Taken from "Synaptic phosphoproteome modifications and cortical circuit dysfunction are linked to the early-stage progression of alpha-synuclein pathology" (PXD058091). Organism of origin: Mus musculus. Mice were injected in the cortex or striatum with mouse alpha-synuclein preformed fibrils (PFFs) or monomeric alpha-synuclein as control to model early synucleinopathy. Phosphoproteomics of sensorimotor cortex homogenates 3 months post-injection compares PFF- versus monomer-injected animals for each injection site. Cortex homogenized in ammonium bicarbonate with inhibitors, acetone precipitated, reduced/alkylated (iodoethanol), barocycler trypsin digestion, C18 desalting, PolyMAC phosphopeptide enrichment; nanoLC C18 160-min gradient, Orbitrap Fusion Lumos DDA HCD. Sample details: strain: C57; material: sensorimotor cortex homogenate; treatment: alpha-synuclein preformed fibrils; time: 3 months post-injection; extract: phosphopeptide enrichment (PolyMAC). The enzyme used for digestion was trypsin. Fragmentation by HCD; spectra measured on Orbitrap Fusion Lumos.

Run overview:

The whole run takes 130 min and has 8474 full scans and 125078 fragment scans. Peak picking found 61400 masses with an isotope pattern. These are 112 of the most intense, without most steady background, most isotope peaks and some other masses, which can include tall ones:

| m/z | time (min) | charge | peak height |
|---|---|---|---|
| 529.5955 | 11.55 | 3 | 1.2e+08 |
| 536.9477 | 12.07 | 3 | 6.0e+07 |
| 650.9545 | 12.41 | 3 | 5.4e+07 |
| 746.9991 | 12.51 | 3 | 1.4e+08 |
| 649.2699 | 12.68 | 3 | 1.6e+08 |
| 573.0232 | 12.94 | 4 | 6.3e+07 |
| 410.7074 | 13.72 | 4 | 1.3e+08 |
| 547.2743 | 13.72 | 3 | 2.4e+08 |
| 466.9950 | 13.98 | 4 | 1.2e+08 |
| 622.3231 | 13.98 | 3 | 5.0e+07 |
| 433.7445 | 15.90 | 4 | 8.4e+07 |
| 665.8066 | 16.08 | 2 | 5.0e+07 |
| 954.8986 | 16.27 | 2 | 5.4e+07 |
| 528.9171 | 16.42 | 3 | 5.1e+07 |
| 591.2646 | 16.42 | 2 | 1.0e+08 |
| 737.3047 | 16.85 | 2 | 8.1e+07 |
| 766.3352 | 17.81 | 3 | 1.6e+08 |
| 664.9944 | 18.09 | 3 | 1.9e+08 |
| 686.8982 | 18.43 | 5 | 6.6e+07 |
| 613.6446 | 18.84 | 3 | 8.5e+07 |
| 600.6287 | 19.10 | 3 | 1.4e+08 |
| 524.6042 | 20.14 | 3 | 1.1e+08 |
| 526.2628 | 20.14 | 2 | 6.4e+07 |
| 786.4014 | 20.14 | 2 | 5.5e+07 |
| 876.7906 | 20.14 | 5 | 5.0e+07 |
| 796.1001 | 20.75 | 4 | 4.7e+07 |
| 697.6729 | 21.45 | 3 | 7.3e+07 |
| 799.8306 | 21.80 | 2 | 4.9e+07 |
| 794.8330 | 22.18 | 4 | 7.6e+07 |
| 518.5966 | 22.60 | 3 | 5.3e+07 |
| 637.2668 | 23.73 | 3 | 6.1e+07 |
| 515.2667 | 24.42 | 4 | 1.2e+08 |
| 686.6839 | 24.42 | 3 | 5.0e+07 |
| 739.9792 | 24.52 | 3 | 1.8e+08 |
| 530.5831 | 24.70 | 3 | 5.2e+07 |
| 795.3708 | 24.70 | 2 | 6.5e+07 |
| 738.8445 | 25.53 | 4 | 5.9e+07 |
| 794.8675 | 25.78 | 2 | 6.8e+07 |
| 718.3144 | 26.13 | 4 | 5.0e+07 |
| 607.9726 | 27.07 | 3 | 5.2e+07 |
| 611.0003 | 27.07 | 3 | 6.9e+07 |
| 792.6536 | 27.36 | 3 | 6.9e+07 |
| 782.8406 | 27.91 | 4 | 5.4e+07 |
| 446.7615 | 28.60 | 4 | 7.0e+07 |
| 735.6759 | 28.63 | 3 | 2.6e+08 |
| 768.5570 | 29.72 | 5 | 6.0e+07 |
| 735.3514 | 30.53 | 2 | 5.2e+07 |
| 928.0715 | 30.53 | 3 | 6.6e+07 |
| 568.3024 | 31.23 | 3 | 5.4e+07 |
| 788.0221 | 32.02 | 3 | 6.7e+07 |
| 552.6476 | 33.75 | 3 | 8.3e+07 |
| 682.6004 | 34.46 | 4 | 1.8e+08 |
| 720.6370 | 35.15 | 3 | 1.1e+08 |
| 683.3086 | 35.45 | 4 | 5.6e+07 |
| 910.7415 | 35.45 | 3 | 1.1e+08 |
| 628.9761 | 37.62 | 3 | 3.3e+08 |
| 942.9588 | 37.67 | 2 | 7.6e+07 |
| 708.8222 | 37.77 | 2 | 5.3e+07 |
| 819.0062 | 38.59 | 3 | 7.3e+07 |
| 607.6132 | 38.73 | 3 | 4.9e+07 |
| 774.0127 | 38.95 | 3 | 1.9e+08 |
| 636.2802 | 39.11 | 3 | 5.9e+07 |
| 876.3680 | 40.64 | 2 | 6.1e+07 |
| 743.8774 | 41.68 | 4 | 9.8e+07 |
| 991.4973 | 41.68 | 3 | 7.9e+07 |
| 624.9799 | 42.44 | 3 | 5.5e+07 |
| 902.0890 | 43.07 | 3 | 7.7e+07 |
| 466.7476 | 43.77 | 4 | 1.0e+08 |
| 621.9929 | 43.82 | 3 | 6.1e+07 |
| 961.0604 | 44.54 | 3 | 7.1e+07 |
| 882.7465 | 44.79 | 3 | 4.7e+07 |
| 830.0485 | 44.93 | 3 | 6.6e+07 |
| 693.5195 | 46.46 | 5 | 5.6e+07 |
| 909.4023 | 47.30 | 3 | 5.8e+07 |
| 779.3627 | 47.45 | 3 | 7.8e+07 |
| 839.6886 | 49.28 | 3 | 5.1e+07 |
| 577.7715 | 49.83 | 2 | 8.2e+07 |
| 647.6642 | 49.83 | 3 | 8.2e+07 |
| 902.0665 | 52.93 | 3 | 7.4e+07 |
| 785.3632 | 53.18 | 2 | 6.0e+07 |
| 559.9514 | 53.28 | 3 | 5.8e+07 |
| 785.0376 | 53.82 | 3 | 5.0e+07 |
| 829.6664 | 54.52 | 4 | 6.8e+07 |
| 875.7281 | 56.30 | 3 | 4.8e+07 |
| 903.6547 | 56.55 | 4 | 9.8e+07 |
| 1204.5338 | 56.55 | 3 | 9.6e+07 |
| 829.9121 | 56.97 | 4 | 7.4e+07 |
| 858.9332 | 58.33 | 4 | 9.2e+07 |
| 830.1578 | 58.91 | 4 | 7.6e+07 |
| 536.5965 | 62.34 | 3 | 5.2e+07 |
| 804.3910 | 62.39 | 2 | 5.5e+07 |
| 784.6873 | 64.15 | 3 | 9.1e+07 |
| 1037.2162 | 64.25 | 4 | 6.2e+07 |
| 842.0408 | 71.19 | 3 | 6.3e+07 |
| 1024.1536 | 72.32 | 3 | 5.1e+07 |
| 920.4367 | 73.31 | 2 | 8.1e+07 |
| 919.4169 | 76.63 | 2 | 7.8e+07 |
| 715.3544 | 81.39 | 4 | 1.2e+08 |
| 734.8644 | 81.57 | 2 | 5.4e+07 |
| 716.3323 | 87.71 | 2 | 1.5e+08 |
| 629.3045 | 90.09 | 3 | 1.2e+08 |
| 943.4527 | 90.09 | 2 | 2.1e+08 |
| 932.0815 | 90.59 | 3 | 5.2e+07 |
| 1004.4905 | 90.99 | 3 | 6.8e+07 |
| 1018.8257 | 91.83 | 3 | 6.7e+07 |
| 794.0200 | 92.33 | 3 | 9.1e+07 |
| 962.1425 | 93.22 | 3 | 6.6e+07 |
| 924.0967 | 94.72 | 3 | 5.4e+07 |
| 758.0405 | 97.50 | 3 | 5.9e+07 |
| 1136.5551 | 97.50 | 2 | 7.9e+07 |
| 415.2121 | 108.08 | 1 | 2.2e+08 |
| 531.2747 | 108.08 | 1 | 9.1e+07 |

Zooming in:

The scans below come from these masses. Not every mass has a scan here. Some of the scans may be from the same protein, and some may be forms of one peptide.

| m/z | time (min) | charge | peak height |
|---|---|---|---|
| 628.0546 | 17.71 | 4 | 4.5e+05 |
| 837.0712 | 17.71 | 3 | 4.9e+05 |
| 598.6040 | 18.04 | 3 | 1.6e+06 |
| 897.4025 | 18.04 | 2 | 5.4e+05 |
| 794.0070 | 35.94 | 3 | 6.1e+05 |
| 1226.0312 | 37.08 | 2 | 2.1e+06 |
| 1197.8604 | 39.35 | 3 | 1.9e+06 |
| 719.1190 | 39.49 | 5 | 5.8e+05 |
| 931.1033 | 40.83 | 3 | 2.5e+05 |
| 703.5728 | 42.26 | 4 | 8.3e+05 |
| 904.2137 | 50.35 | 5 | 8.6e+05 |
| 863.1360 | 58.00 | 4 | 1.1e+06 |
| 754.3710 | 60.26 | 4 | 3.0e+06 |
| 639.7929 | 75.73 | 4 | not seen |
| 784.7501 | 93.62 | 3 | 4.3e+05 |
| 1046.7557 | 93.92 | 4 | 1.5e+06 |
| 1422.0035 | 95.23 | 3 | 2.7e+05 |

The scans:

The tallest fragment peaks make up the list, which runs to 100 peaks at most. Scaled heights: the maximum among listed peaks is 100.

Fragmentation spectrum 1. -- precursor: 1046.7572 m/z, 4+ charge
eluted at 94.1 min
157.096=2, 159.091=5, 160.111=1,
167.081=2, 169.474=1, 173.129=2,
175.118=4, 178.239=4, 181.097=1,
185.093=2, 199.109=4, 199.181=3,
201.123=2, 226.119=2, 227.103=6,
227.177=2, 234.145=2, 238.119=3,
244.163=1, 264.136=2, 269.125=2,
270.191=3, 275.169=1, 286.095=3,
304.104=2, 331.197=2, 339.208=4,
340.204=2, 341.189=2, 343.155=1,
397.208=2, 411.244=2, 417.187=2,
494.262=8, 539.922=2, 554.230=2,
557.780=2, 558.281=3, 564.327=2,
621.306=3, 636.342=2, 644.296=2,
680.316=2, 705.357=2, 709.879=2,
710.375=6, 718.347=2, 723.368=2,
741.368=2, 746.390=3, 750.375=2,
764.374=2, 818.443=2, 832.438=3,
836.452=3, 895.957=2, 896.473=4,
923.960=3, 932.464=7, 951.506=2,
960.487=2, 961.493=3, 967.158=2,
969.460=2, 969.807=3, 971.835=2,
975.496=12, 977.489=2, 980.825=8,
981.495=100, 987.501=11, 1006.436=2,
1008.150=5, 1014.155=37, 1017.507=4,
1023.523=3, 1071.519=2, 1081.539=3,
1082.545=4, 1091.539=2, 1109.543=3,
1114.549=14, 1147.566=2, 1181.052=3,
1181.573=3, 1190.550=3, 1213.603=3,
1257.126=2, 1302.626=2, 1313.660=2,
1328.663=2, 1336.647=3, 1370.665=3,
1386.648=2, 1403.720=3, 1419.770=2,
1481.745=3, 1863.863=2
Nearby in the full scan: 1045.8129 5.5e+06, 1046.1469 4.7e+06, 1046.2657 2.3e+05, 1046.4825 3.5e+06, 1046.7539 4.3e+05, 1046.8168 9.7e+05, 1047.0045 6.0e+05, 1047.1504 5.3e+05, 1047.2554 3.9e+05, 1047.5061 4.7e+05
Peak assignments: 234.145 y2 +SK; 397.208 y3 +Y; 199.109 y3++; 494.262 y4 +P; 718.347 y6 +SH; 1017.507 y9 +ADL; 1114.549 y10 +P; 557.780 y10++; 1213.603 y11 +V; 1481.745 y14 +PGN; 741.368 y14++; 932.464 y18++; 227.177 b2 +LL; 1328.663 b11; 923.960 y18-NH3++; 199.181 a2; 159.091 Imm-W; 558.281 y10++ iso1
Peptide: LLPEPLQAS(ph)LWSPSAVC(cam)GMTTPPTSPGNVPADLSHPYSK isolated at M+1 (prob. 35%) or LLPEPLQASLWS(ph)PSAVC(cam)GMTTPPTSPGNVPADLSHPYSK isolated at M+1 (prob. 35%) or LLPEPLQASLWSPSAVC(cam)GMTT(ph)PPTSPGNVPADLSHPYSK isolated at M+1 (prob. 10%) or LLPEPLQASLWSPS(ph)AVC(cam)GMTTPPTSPGNVPADLSHPYSK isolated at M+1 (prob. 5%) or anything else (prob. 15%)
The peaks do not settle the modification site.
Protein: Hamartin (Tsc1, Q9EP53)

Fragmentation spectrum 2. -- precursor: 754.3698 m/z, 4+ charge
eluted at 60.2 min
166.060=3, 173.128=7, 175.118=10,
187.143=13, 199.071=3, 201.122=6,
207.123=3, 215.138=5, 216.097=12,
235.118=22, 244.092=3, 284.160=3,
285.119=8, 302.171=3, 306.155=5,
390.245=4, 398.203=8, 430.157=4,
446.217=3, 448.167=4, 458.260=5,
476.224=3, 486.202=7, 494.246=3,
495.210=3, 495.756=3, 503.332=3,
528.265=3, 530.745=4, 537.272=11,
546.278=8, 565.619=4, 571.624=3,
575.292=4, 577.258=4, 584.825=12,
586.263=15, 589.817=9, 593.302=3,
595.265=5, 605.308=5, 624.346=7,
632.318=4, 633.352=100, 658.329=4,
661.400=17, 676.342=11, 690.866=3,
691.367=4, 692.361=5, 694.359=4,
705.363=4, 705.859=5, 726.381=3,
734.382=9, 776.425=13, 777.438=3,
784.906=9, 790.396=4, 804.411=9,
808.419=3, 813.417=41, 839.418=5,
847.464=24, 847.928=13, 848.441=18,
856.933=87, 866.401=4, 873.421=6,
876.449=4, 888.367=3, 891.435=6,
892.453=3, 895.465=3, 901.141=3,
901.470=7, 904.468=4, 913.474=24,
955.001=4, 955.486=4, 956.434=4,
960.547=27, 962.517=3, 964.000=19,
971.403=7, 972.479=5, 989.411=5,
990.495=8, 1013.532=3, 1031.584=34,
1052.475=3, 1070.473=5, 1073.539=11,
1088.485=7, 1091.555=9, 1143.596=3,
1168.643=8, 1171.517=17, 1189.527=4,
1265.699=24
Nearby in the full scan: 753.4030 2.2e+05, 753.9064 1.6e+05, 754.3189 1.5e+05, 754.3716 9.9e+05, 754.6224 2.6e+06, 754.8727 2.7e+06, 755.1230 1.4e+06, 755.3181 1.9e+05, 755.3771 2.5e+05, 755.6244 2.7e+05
Peak assignments: 175.118 y1 +R; 390.245 y3 +SK; 503.332 y4 +L; 661.400 y6 +SA; 776.425 y7 +D; 847.464 y8 +A; 960.547 y9 +L; 1031.584 y10 +A; 1168.643 y11 +H; 584.825 y11++; 1265.699 y12 +P; 633.352 y12++; 690.866 y13++ +D; 734.382 y14++ +S; 784.906 y15++ +T; 813.417 y16++ +G; 856.933 y17++ +S; 571.624 y17+++; 913.474 y18++ +L; 964.000 y19++ +T; 1013.532 y20++ +V; 216.097 b2 +SQ; 888.367 b8; 989.411 b9 +T; 495.210 b9++; 1088.485 b10 +V; 1189.527 b11 +T; 595.265 b11++; 624.346 y12-H2O++; 804.411 y16-H2O++; 847.928 y17-H2O++; 904.468 y18-H2O++; 955.001 y19-H2O++; 955.486 y19-NH3++; 199.071 b2-NH3; 285.119 b3-H3PO4; 398.203 b4-H3PO4; 632.318 b6-H3PO4; 891.435 b9-H3PO4; 971.403 b9-H2O; 446.217 b9-H3PO4++; 486.202 b9-H2O++; 990.495 b10-H3PO4; 1070.473 b10-H2O; 495.756 b10-H3PO4++; 1091.555 b11-H3PO4; 1171.517 b11-H2O; 546.278 b11-H3PO4++; 586.263 b11-H2O++; 173.128 internal TV-CO; 187.143 internal TL-CO; 201.122 internal TV; 207.123 internal PH-CO; 215.138 internal TL; 235.118 internal PH; 284.160 internal TVT-H2O; 302.171 internal TVT; 306.155 internal PHA; 593.302 internal PHSATV; 605.308 internal PHALAD; 691.367 y13++ iso1
Peptide: SQS(ph)LPHSATVTLSGTSDPHALADSALSKR (prob. 85%) or SQSLPHS(ph)ATVTLSGTSDPHALADSALSKR (prob. 15%)
The peaks do not settle the modification site.
Protein: TBC1 domain family member 22A (Tbc1d22a, Q8R5A6)

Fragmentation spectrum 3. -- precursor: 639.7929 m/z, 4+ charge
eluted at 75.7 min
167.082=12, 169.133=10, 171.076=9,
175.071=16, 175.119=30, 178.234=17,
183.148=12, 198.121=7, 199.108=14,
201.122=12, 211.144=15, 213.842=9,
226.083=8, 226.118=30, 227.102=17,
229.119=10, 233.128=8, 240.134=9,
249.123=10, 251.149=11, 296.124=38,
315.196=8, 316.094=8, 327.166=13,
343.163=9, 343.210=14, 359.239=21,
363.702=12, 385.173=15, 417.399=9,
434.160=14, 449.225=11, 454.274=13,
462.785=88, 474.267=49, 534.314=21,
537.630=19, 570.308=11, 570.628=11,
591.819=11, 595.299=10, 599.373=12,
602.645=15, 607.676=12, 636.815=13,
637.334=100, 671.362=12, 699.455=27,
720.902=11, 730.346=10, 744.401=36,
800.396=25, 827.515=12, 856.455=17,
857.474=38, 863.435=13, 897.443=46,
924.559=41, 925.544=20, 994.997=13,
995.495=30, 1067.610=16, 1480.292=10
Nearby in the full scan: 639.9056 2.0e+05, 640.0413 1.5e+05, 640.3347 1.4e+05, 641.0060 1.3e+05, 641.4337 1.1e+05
Peak assignments: 175.119 y1 +R; 359.239 y3 +IA; 474.267 y4 +D; 637.334 y5 +Y; 800.396 y6 +Y; 897.443 y7 +P; 449.225 y7++; 994.997 y16++; 175.071 b2 +SS; 995.495 y16++ iso1
Peptide: SSS(ph)PEPVTHLKWDDPYYDIAR (prob. 85%) or anything else (prob. 15%)
Protein: Rho GTPase-activating protein 1 (Arhgap1, Q5FWK3)

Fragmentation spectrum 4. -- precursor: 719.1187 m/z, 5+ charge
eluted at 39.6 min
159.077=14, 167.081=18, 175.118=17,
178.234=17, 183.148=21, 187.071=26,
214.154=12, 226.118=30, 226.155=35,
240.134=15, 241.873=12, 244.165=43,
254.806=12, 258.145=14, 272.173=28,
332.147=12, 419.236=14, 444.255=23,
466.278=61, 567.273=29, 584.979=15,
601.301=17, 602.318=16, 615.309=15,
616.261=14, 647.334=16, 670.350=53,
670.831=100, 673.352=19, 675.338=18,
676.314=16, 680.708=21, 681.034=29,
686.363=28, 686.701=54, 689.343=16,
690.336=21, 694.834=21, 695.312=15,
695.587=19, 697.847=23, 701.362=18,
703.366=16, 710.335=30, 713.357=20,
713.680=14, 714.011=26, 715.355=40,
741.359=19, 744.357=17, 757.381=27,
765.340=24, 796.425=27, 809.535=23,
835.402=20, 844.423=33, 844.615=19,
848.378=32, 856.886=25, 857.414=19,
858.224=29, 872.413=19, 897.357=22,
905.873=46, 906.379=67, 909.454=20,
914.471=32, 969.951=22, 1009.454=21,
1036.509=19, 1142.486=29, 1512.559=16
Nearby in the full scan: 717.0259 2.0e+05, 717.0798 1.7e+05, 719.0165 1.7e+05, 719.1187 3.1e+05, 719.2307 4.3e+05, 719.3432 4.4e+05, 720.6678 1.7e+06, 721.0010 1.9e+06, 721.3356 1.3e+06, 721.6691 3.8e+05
Peak assignments: 175.118 y1 +R; 272.173 y2 +P; 444.255 y4 +TA; 602.318 y6 +SA; 673.352 y7 +A; 969.951 y19++; 159.077 b2 +GT; 848.378 y17-H2O++
Peptide: GTPSGTPATS(ph)PPPAPPC(cam)PQDDC(cam)VHGSAAQASATAPR (prob. 25%) or GTPSGT(ph)PATSPPPAPPC(cam)PQDDC(cam)VHGSAAQASATAPR (prob. 15%) or GTPSGTPATSPPPAPPC(cam)PQDDC(cam)VHGS(ph)AAQASATAPR (prob. 5%) or GTPS(ph)GTPATSPPPAPPC(cam)PQDDC(cam)VHGSAAQASATAPR (prob. 5%) or anything else (prob. 50%)
The peaks do not settle the modification site.
Protein: Hamartin (Tsc1, Q9EP53), if the peptide is right

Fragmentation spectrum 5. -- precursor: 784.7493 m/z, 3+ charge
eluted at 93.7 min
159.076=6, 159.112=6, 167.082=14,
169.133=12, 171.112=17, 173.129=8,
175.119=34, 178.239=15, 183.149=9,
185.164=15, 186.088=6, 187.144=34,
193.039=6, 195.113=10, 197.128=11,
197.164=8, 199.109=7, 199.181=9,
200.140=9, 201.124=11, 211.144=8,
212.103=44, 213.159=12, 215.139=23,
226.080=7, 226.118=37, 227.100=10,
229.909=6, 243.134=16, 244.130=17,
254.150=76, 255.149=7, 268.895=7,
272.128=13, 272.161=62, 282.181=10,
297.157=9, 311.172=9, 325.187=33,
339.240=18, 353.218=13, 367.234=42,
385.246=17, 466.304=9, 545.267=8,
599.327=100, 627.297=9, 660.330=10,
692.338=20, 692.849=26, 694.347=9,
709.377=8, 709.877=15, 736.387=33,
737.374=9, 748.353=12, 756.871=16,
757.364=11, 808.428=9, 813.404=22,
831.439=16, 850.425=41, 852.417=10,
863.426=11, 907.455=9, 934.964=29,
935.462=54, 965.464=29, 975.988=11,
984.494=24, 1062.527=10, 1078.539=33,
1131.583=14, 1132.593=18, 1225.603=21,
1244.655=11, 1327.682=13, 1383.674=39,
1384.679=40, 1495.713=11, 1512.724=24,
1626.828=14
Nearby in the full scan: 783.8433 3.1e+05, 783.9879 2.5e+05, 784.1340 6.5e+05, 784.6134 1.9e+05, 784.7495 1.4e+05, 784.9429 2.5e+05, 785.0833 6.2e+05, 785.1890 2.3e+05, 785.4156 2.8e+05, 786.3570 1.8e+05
Peak assignments: 175.119 y1 +R; 599.327 y5; 736.387 y6 +H; 850.425 y7 +N; 965.464 y8 +D; 1078.539 y9 +L; 1225.603 y10 +F; 1383.674 y12 +GT; 692.338 y12++; 1512.724 y13 +E; 756.871 y13++; 813.404 y14++ +L; 934.964 y17++ +GSV; 984.494 y18++ +V; 171.112 b2 +GL; 272.161 b3 +T; 385.246 b4 +I; 1495.713 y13-NH3; 748.353 y13-NH3++; 975.988 y18-NH3++; 254.150 b3-H2O; 367.234 b4-H2O; 466.304 b5-H2O; 159.076 internal GT; 185.164 internal IV-CO; 187.144 internal LT-CO; 197.128 internal LT-H2O; 213.159 internal IV; 215.139 internal LT; 226.118 internal PQ; 243.134 internal LE; 244.130 internal VGS; 297.157 internal PQA; 935.462 y17++ iso1; 1384.679 y12 iso1
Peptide: GLTIVGSVLEGTFLDNHPQAQR (prob. 99%)
Protein: Solute carrier family 12 member 5 (Slc12a5, Q91V14)

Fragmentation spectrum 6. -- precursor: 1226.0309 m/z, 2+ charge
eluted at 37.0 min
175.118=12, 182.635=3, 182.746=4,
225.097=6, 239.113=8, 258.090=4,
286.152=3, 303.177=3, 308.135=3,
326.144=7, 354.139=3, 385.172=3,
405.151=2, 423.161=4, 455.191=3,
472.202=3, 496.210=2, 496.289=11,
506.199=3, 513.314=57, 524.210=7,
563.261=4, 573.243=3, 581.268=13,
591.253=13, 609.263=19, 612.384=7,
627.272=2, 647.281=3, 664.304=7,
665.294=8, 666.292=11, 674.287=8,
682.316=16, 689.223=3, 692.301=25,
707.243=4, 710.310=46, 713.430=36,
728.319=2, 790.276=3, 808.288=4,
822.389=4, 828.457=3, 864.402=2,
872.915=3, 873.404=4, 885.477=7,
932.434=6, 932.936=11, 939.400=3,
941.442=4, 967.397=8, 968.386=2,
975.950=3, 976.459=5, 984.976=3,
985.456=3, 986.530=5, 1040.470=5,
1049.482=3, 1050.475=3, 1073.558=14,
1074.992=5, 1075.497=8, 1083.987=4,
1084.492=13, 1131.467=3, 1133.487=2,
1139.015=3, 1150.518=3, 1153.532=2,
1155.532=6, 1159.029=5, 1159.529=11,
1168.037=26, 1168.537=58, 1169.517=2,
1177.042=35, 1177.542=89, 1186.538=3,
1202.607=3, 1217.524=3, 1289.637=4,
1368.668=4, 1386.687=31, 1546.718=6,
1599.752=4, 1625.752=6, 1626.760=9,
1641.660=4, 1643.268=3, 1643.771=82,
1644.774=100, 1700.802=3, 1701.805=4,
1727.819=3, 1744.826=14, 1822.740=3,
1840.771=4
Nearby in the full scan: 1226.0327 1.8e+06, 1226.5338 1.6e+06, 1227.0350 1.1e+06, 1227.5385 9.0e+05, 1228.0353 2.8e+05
Peak assignments: 175.118 y1 +R; 303.177 y2 +Q; 513.314 y4 +PL; 612.384 y5 +V; 713.430 y6 +T; 828.457 y7 +D; 885.477 y8 +G; 986.530 y9 +T; 1073.558 y10 +S; 1202.607 y11 +E; 1289.637 y12 +S; 1386.687 y13 +P; 1546.718 y14 +C(cam); 1643.771 y15 +P; 822.389 y15++; 1744.826 y16 +T; 872.915 y16++; 941.442 y17++ +H; 707.243 b6; 808.288 b7 +T; 286.152 y2-NH3; 496.289 y4-NH3; 1368.668 y13-H2O; 1625.752 y15-H2O; 864.402 y16-NH3++; 932.434 y17-H2O++; 932.936 y17-NH3++; 975.950 y18-H3PO4++; 1040.470 y19-H3PO4++; 1083.987 y20-H3PO4++; 385.172 b4-H2O; 472.202 b5-H3PO4; 609.263 b6-H3PO4; 689.223 b6-H2O; 710.310 b7-H3PO4; 790.276 b7-H2O; 967.397 b9-H3PO4; 1840.771 b18-H3PO4; 1177.042 p-H3PO4++; 1217.524 p-NH3++; 239.113 internal HT; 258.090 internal PC(cam); 976.459 y18-H3PO4++ iso1; 1177.542 p-H3PO4++ iso1; 1626.760 y15-H2O iso1; 1644.774 y15 iso1
Peptide: SVSES(ph)HTPC(cam)PSESTGDTVPLQR (prob. 70%) or S(ph)VSESHTPC(cam)PSESTGDTVPLQR (prob. 15%) or SVS(ph)ESHTPC(cam)PSESTGDTVPLQR (prob. 15%)
The peaks do not settle the modification site.
Protein: TBC1 domain family member 22A (Tbc1d22a, Q8R5A6)

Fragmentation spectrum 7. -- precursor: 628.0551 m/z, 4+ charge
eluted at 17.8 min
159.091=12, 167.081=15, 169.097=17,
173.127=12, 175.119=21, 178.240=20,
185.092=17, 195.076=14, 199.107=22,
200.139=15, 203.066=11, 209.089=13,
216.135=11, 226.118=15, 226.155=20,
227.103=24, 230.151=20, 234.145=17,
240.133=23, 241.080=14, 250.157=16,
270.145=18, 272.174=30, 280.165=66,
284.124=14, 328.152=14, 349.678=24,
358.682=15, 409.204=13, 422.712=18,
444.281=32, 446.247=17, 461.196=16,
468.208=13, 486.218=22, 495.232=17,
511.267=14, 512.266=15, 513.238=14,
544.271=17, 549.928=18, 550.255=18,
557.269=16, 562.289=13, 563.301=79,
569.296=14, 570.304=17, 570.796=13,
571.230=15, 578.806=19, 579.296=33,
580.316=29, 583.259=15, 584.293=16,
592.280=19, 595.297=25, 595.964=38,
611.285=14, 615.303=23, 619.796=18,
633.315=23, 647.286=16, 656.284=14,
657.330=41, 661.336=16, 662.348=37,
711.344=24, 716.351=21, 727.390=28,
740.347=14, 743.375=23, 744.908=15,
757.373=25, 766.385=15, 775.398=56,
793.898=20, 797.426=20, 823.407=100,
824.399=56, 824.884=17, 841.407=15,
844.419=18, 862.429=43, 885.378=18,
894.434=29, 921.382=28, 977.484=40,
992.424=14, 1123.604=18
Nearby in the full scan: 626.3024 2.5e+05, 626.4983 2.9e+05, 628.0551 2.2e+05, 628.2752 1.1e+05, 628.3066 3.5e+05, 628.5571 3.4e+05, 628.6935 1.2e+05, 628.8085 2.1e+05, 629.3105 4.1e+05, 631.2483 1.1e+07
Peak assignments: 175.119 y1 +R; 657.330 y5; 921.382 y7 +PS(ph); 461.196 y7++; 992.424 y8 +A; 611.285 y10++ +TK; 711.344 y12++ +TV; 824.399 y14++ +PE; 549.928 y14+++; 230.151 b2 +KT; 633.315 b7; 862.429 b9 +TQ; 595.297 b12++ +PET; 823.407 y7-H3PO4; 894.434 y8-H3PO4; 562.289 y10-H3PO4++; 662.348 y12-H3PO4++; 775.398 y14-H3PO4++; 270.145 b3-NH3; 615.303 b7-H2O; 716.351 b8-H2O; 358.682 b8-H2O++; 844.419 b9-H2O; 422.712 b9-H2O++; 328.152 internal PET
Peptide: KTGTSGTTQPETVTKAPS(ph)PEQQR (prob. 90%)
Protein: Adenomatous polyposis coli protein 2 (Apc2, Q9Z1K7)

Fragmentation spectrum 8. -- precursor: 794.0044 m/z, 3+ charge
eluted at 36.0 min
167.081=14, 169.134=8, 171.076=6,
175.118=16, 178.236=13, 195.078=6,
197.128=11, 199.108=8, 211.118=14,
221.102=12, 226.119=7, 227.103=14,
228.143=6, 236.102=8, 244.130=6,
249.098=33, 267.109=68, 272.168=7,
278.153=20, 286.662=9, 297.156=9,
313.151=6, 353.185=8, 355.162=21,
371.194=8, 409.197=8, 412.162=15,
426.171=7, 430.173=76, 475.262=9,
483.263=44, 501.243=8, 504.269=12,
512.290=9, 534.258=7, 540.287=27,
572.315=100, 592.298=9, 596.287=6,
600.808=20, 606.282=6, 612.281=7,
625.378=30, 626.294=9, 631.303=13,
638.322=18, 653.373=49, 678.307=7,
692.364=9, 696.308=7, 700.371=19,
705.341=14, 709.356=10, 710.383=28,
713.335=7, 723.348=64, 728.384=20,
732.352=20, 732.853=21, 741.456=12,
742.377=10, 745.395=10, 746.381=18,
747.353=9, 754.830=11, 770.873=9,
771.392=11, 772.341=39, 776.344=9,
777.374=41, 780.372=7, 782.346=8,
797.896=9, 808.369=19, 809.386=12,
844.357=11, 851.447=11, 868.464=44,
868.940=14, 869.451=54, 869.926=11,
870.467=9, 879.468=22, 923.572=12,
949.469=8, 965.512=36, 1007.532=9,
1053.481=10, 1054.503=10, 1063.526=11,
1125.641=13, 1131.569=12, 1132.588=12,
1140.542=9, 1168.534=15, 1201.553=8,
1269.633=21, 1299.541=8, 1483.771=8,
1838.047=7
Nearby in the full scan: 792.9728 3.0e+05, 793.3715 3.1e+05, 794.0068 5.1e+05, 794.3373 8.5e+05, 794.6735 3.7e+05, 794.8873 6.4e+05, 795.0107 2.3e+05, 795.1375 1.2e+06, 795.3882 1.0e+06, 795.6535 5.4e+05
Peak assignments: 175.118 y1 +R; 475.262 y5; 572.315 y6 +P; 286.662 y6++; 700.371 y7 +Q; 868.464 y9 +PA; 965.512 y10 +P; 483.263 y10++; 267.109 b2 +EH; 430.173 b3 +Y; 626.294 b5 +PV; 249.098 b2-H2O; 412.162 b3-H2O; 782.346 b7-H3PO4; 226.119 internal GVS-H2O; 244.130 internal GVS; 297.156 internal PAQ
Peptide: EHYPVSS(ph)PSS(ph)PSPPAQPGGVSR (prob. 25%) or EHYPVSS(ph)PSSPS(ph)PPAQPGGVSR (prob. 20%) or EHYPVSSPSS(ph)PS(ph)PPAQPGGVSR (prob. 15%) or EHYPVSS(ph)PS(ph)SPSPPAQPGGVSR (prob. 10%) or anything else (prob. 30%)
The peaks do not settle the modification site.
Protein: Ankyrin repeat domain-containing protein 17 (Ankrd17, Q99NH0), if the peptide is right

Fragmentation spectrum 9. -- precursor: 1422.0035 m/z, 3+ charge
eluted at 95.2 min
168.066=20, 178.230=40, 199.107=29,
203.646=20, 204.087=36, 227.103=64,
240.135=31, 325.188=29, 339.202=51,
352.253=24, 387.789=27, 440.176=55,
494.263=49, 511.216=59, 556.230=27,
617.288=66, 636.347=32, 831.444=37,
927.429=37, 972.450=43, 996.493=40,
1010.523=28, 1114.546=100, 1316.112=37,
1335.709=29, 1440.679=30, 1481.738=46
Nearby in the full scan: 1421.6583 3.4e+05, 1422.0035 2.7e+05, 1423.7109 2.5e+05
Peak assignments: 199.107 y3++ +YSK; 494.263 y4 +P; 831.444 y7 +LSH; 1114.546 y10 +PAD; 1481.738 y14; 972.450 y18++; 339.202 internal PLQ
Peptide: LLPEPLQASLWS(ph)PSAVC(cam)GMTTPPTS(ph)PGNVPADLSHPYSK isolated at M+1 (prob. 25%) or LLPEPLQASLWSPSAVC(cam)GMTT(ph)PPTS(ph)PGNVPADLSHPYSK isolated at M+1 (prob. 10%) or LLPEPLQASLWSPS(ph)AVC(cam)GMTTPPTS(ph)PGNVPADLSHPYSK isolated at M+1 (prob. 10%) or LLPEPLQAS(ph)LWSPSAVC(cam)GMTTPPTS(ph)PGNVPADLSHPYSK isolated at M+1 (prob. 5%) or anything else (prob. 50%)
The peaks do not settle the modification site.
Protein: Hamartin (Tsc1, Q9EP53), if the peptide is right

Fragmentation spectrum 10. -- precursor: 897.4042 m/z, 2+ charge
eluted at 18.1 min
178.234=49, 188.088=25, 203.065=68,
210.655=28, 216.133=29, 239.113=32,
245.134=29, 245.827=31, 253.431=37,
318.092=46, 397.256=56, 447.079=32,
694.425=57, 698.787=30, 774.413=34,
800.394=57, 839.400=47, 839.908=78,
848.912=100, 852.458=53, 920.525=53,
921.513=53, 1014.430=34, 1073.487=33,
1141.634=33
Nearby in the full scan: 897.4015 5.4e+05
Peak assignments: 397.256 y3 +HLK; 694.425 y6 +PVT; 920.525 y8 +PE; 203.065 b2 +SD; 318.092 b3 +D
Peptide: SDDSKSSS(ph)PEPVTHLK (prob. 40%) or SDDSKS(ph)SSPEPVTHLK (prob. 30%) or SDDSKSS(ph)SPEPVTHLK (prob. 10%) or SDDS(ph)KSSSPEPVTHLK (prob. 10%)
The peaks do not settle the modification site.
Protein: Rho GTPase-activating protein 1 (Arhgap1, Q5FWK3)

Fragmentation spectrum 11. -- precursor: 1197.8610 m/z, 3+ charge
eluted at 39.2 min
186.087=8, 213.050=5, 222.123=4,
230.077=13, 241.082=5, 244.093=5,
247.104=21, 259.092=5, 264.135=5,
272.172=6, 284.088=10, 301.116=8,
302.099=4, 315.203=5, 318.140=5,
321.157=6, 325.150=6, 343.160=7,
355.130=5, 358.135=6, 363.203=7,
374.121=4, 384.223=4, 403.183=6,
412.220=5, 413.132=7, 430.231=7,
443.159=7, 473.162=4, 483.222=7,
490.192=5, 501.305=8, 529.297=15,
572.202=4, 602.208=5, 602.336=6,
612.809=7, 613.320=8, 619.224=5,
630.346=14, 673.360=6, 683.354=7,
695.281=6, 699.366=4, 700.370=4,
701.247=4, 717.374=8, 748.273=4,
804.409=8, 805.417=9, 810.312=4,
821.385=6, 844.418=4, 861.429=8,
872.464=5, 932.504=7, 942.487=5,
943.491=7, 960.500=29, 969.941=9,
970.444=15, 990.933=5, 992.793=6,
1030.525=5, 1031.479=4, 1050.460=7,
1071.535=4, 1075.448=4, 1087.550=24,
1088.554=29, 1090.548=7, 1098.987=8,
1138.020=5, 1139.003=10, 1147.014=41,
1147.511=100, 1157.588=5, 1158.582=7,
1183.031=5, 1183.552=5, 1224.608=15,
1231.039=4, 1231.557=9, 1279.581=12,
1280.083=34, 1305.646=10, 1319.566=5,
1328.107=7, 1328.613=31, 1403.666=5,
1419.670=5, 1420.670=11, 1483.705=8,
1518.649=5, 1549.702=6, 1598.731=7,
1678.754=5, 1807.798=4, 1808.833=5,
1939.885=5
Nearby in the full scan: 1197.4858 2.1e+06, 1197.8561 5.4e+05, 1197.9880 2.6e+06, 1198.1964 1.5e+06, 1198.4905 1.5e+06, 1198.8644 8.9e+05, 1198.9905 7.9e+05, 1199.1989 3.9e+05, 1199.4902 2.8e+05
Peak assignments: 272.172 y2 +PR; 602.336 y6; 673.360 y7 +A; 872.464 y9 +AQ; 943.491 y10 +A; 1030.525 y11 +S; 1087.550 y12 +G; 1224.608 y13 +H; 612.809 y13++; 1483.705 y15 +C(cam)V; 1598.731 y16 +D; 969.941 y19++ +PQD; 1147.014 y22++ +PPC(cam); 1231.039 y24++ +PA; 1279.581 y25++ +P; 1328.107 y26++ +P; 343.160 b4; 1305.646 y14-H2O; 1138.020 y22-H2O++; 325.150 b4-H2O; 483.222 b6-H2O; 363.203 internal PPPA; 695.281 internal PPC(cam)PQD; 970.444 y19++ iso1; 1088.554 y12 iso1; 1147.511 y22++ iso1; 1280.083 y25++ iso1
Peptide: GTPSGTPATS(ph)PPPAPPC(cam)PQDDC(cam)VHGSAAQASATAPR (prob. 50%) or GTPSGT(ph)PATSPPPAPPC(cam)PQDDC(cam)VHGSAAQASATAPR (prob. 25%) or GTPSGTPAT(ph)SPPPAPPC(cam)PQDDC(cam)VHGSAAQASATAPR (prob. 5%) or GT(ph)PSGTPATSPPPAPPC(cam)PQDDC(cam)VHGSAAQASATAPR (prob. 5%) or anything else (prob. 15%)
The peaks do not settle the modification site.
Protein: Hamartin (Tsc1, Q9EP53)

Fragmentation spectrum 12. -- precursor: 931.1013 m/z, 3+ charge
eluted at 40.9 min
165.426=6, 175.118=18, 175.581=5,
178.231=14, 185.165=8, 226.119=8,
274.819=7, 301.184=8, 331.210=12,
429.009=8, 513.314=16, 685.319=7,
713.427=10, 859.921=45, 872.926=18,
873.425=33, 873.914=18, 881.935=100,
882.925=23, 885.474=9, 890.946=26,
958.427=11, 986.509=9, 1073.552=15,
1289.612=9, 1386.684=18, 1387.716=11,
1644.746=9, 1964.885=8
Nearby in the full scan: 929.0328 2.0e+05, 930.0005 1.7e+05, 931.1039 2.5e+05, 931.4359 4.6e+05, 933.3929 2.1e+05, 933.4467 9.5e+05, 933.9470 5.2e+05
Peak assignments: 175.118 y1 +R; 513.314 y4 +PLQ; 713.427 y6 +TV; 885.474 y8 +GD; 986.509 y9 +T; 1073.552 y10 +S; 1289.612 y12 +SE; 1386.684 y13 +P; 685.319 y13-NH3++; 185.165 a2
Peptide: LVKSVSESHT(ph)PC(cam)PSESTGDTVPLQR (prob. 45%) or LVKS(ph)VSESHTPC(cam)PSESTGDTVPLQR (prob. 15%) or LVKSVSES(ph)HTPC(cam)PSESTGDTVPLQR (prob. 15%) or LVKSVS(ph)ESHTPC(cam)PSESTGDTVPLQR (prob. 15%)
The peaks do not settle the modification site.
Protein: TBC1 domain family member 22A (Tbc1d22a, Q8R5A6)

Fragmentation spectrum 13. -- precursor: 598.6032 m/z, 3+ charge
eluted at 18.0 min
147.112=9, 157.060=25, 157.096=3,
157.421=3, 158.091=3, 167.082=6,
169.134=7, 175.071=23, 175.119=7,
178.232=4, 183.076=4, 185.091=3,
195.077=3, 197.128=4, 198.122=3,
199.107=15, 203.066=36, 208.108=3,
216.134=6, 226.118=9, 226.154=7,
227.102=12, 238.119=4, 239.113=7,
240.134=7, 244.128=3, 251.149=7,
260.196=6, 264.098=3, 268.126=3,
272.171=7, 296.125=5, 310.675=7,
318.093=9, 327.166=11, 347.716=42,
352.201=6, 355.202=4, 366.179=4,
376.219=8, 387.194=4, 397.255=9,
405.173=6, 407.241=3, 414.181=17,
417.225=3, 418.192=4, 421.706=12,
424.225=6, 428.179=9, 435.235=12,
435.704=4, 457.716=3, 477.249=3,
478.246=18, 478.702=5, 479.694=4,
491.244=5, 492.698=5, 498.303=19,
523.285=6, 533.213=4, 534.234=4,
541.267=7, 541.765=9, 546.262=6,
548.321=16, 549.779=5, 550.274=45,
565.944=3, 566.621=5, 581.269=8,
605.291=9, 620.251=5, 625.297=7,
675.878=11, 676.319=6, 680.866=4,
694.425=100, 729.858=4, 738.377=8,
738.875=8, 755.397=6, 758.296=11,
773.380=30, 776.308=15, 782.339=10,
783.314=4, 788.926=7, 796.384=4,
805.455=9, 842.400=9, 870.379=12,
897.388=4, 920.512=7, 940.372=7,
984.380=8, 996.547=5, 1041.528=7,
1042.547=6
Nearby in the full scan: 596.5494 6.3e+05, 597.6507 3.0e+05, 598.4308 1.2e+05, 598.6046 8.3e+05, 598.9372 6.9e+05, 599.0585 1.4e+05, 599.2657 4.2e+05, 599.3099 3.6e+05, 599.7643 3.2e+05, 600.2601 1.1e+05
Peak assignments: 147.112 y1 +K; 260.196 y2 +L; 397.255 y3 +H; 498.303 y4 +T; 694.425 y6 +PV; 347.716 y6++; 920.512 y8 +PE; 203.066 b2 +SD; 318.093 b3 +D; 620.251 b6 +SKS; 805.455 y7-H2O; 729.858 y13-H2O++; 776.308 b8-H3PO4; 175.071 a2; 565.944 p-H3PO4+++; 418.192 internal DSKS; 435.235 internal PVTH; 548.321 internal PVTHL
Peptide: SDDSKSSS(ph)PEPVTHLK (prob. 60%) or SDDSKSS(ph)SPEPVTHLK (prob. 30%) or SDDSKS(ph)SSPEPVTHLK (prob. 5%)
The peaks do not settle the modification site.
Protein: Rho GTPase-activating protein 1 (Arhgap1, Q5FWK3)

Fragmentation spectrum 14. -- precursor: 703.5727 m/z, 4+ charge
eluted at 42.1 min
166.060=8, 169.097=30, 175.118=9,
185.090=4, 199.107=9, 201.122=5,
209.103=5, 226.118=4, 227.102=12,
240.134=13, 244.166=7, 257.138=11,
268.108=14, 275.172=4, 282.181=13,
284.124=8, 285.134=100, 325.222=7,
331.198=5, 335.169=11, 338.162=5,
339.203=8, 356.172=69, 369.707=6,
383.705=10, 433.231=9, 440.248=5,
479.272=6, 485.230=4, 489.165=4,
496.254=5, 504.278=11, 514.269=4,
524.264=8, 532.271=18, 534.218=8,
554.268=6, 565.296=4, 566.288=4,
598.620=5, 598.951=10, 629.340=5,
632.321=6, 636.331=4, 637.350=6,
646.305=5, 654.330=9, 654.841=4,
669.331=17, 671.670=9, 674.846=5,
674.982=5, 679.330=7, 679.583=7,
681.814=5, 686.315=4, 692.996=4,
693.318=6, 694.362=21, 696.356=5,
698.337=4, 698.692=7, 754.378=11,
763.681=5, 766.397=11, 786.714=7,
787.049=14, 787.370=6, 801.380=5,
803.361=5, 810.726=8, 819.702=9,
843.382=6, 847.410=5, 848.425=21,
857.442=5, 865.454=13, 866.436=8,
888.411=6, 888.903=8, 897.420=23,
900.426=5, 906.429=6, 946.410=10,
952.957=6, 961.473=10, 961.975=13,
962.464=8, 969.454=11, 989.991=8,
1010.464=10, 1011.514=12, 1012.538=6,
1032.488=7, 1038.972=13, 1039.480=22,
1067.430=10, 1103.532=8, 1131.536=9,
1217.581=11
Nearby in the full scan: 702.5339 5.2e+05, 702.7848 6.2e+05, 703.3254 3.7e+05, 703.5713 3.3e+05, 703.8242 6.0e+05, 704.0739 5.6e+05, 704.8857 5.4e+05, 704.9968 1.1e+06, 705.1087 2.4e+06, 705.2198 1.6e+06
Peak assignments: 331.198 y3 +PSK; 532.271 y6 +GSG; 669.331 y7 +H; 335.169 y7++; 865.454 y9 +PV; 433.231 y9++; 946.410 y18++; 285.134 b2 +FH; 356.172 b3 +A; 524.264 b5 +PA; 637.350 b6 +L; 694.362 b7 +G; 848.425 y9-NH3; 496.254 y11-H3PO4++; 1217.581 y13-H3PO4; 897.420 y18-H3PO4++; 1010.464 y20-H3PO4++; 1038.972 y21-H3PO4++; 338.162 b3-H2O; 257.138 a2; 240.134 internal APA; 282.181 internal PAL; 284.124 internal GPE; 339.203 internal PALG; 565.296 internal PALGPE; 1039.480 y21-H3PO4++ iso1
Peptide: FHAPALGPEPAART(ph)PEGS(ph)PVHGSGPSK (prob. 90%)
Protein: Adenomatous polyposis coli protein 2 (Apc2, Q9Z1K7)

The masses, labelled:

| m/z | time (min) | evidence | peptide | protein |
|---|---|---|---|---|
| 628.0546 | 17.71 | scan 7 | KTGTSGTTQPETVTKAPS(ph)PEQQR | Apc2 |
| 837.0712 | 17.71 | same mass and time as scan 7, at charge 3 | KTGTSGTTQPETVTKAPS(ph)PEQQR | Apc2 |
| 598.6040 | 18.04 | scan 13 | SDDSKSSS(ph)PEPVTHLK (site uncertain) | Arhgap1 |
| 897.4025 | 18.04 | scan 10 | SDDSKSSS(ph)PEPVTHLK (site uncertain) | Arhgap1 |
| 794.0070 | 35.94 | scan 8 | EHYPVSS(ph)PSS(ph)PSPPAQPGGVSR (only a guess) | Ankrd17, if the peptide is right |
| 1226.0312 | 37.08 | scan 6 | SVSES(ph)HTPC(cam)PSESTGDTVPLQR (site uncertain) | Tbc1d22a |
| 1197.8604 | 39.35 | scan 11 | GTPSGTPATS(ph)PPPAPPC(cam)PQDDC(cam)VHGSAAQASATAPR (site uncertain) | Tsc1 |
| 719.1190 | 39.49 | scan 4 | GTPSGTPATS(ph)PPPAPPC(cam)PQDDC(cam)VHGSAAQASATAPR (only a guess) | Tsc1, if the peptide is right |
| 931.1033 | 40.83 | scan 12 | LVKSVSESHT(ph)PC(cam)PSESTGDTVPLQR (site uncertain) | Tbc1d22a |
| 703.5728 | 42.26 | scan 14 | FHAPALGPEPAART(ph)PEGS(ph)PVHGSGPSK | Apc2 |
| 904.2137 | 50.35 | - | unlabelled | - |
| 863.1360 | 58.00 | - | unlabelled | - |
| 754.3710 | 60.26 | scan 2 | SQS(ph)LPHSATVTLSGTSDPHALADSALSKR (site uncertain) | Tbc1d22a |
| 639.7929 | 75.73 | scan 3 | SSS(ph)PEPVTHLKWDDPYYDIAR | Arhgap1 |
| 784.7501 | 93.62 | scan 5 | GLTIVGSVLEGTFLDNHPQAQR | Slc12a5 |
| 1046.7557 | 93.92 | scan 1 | LLPEPLQAS(ph)LWSPSAVC(cam)GMTTPPTSPGNVPADLSHPYSK isolated at M+1 (site uncertain) | Tsc1 |
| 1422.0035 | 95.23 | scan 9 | LLPEPLQASLWS(ph)PSAVC(cam)GMTTPPTS(ph)PGNVPADLSHPYSK isolated at M+1 (only a guess) | Tsc1, if the peptide is right |

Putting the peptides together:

- Scans 1 and 11: 2 peptides of Hamartin (Tsc1, Q9EP53). These scans cover residues 337-375 and 385-420 of its 1161 residues. Scans 4 and 9 may belong here too.
- Scans 2, 6 and 12: 3 peptides of TBC1 domain family member 22A (Tbc1d22a, Q8R5A6). These scans cover residues 139-192 of its 516 residues.
- Scans 3, 10 and 13: 2 peptides of Rho GTPase-activating protein 1 (Arhgap1, Q5FWK3). These scans cover residues 44-69 of its 439 residues.
- Scans 7 and 14: 2 peptides of Adenomatous polyposis coli protein 2 (Apc2, Q9Z1K7). These scans cover residues 91-117 and 1788-1810 of its 2274 residues.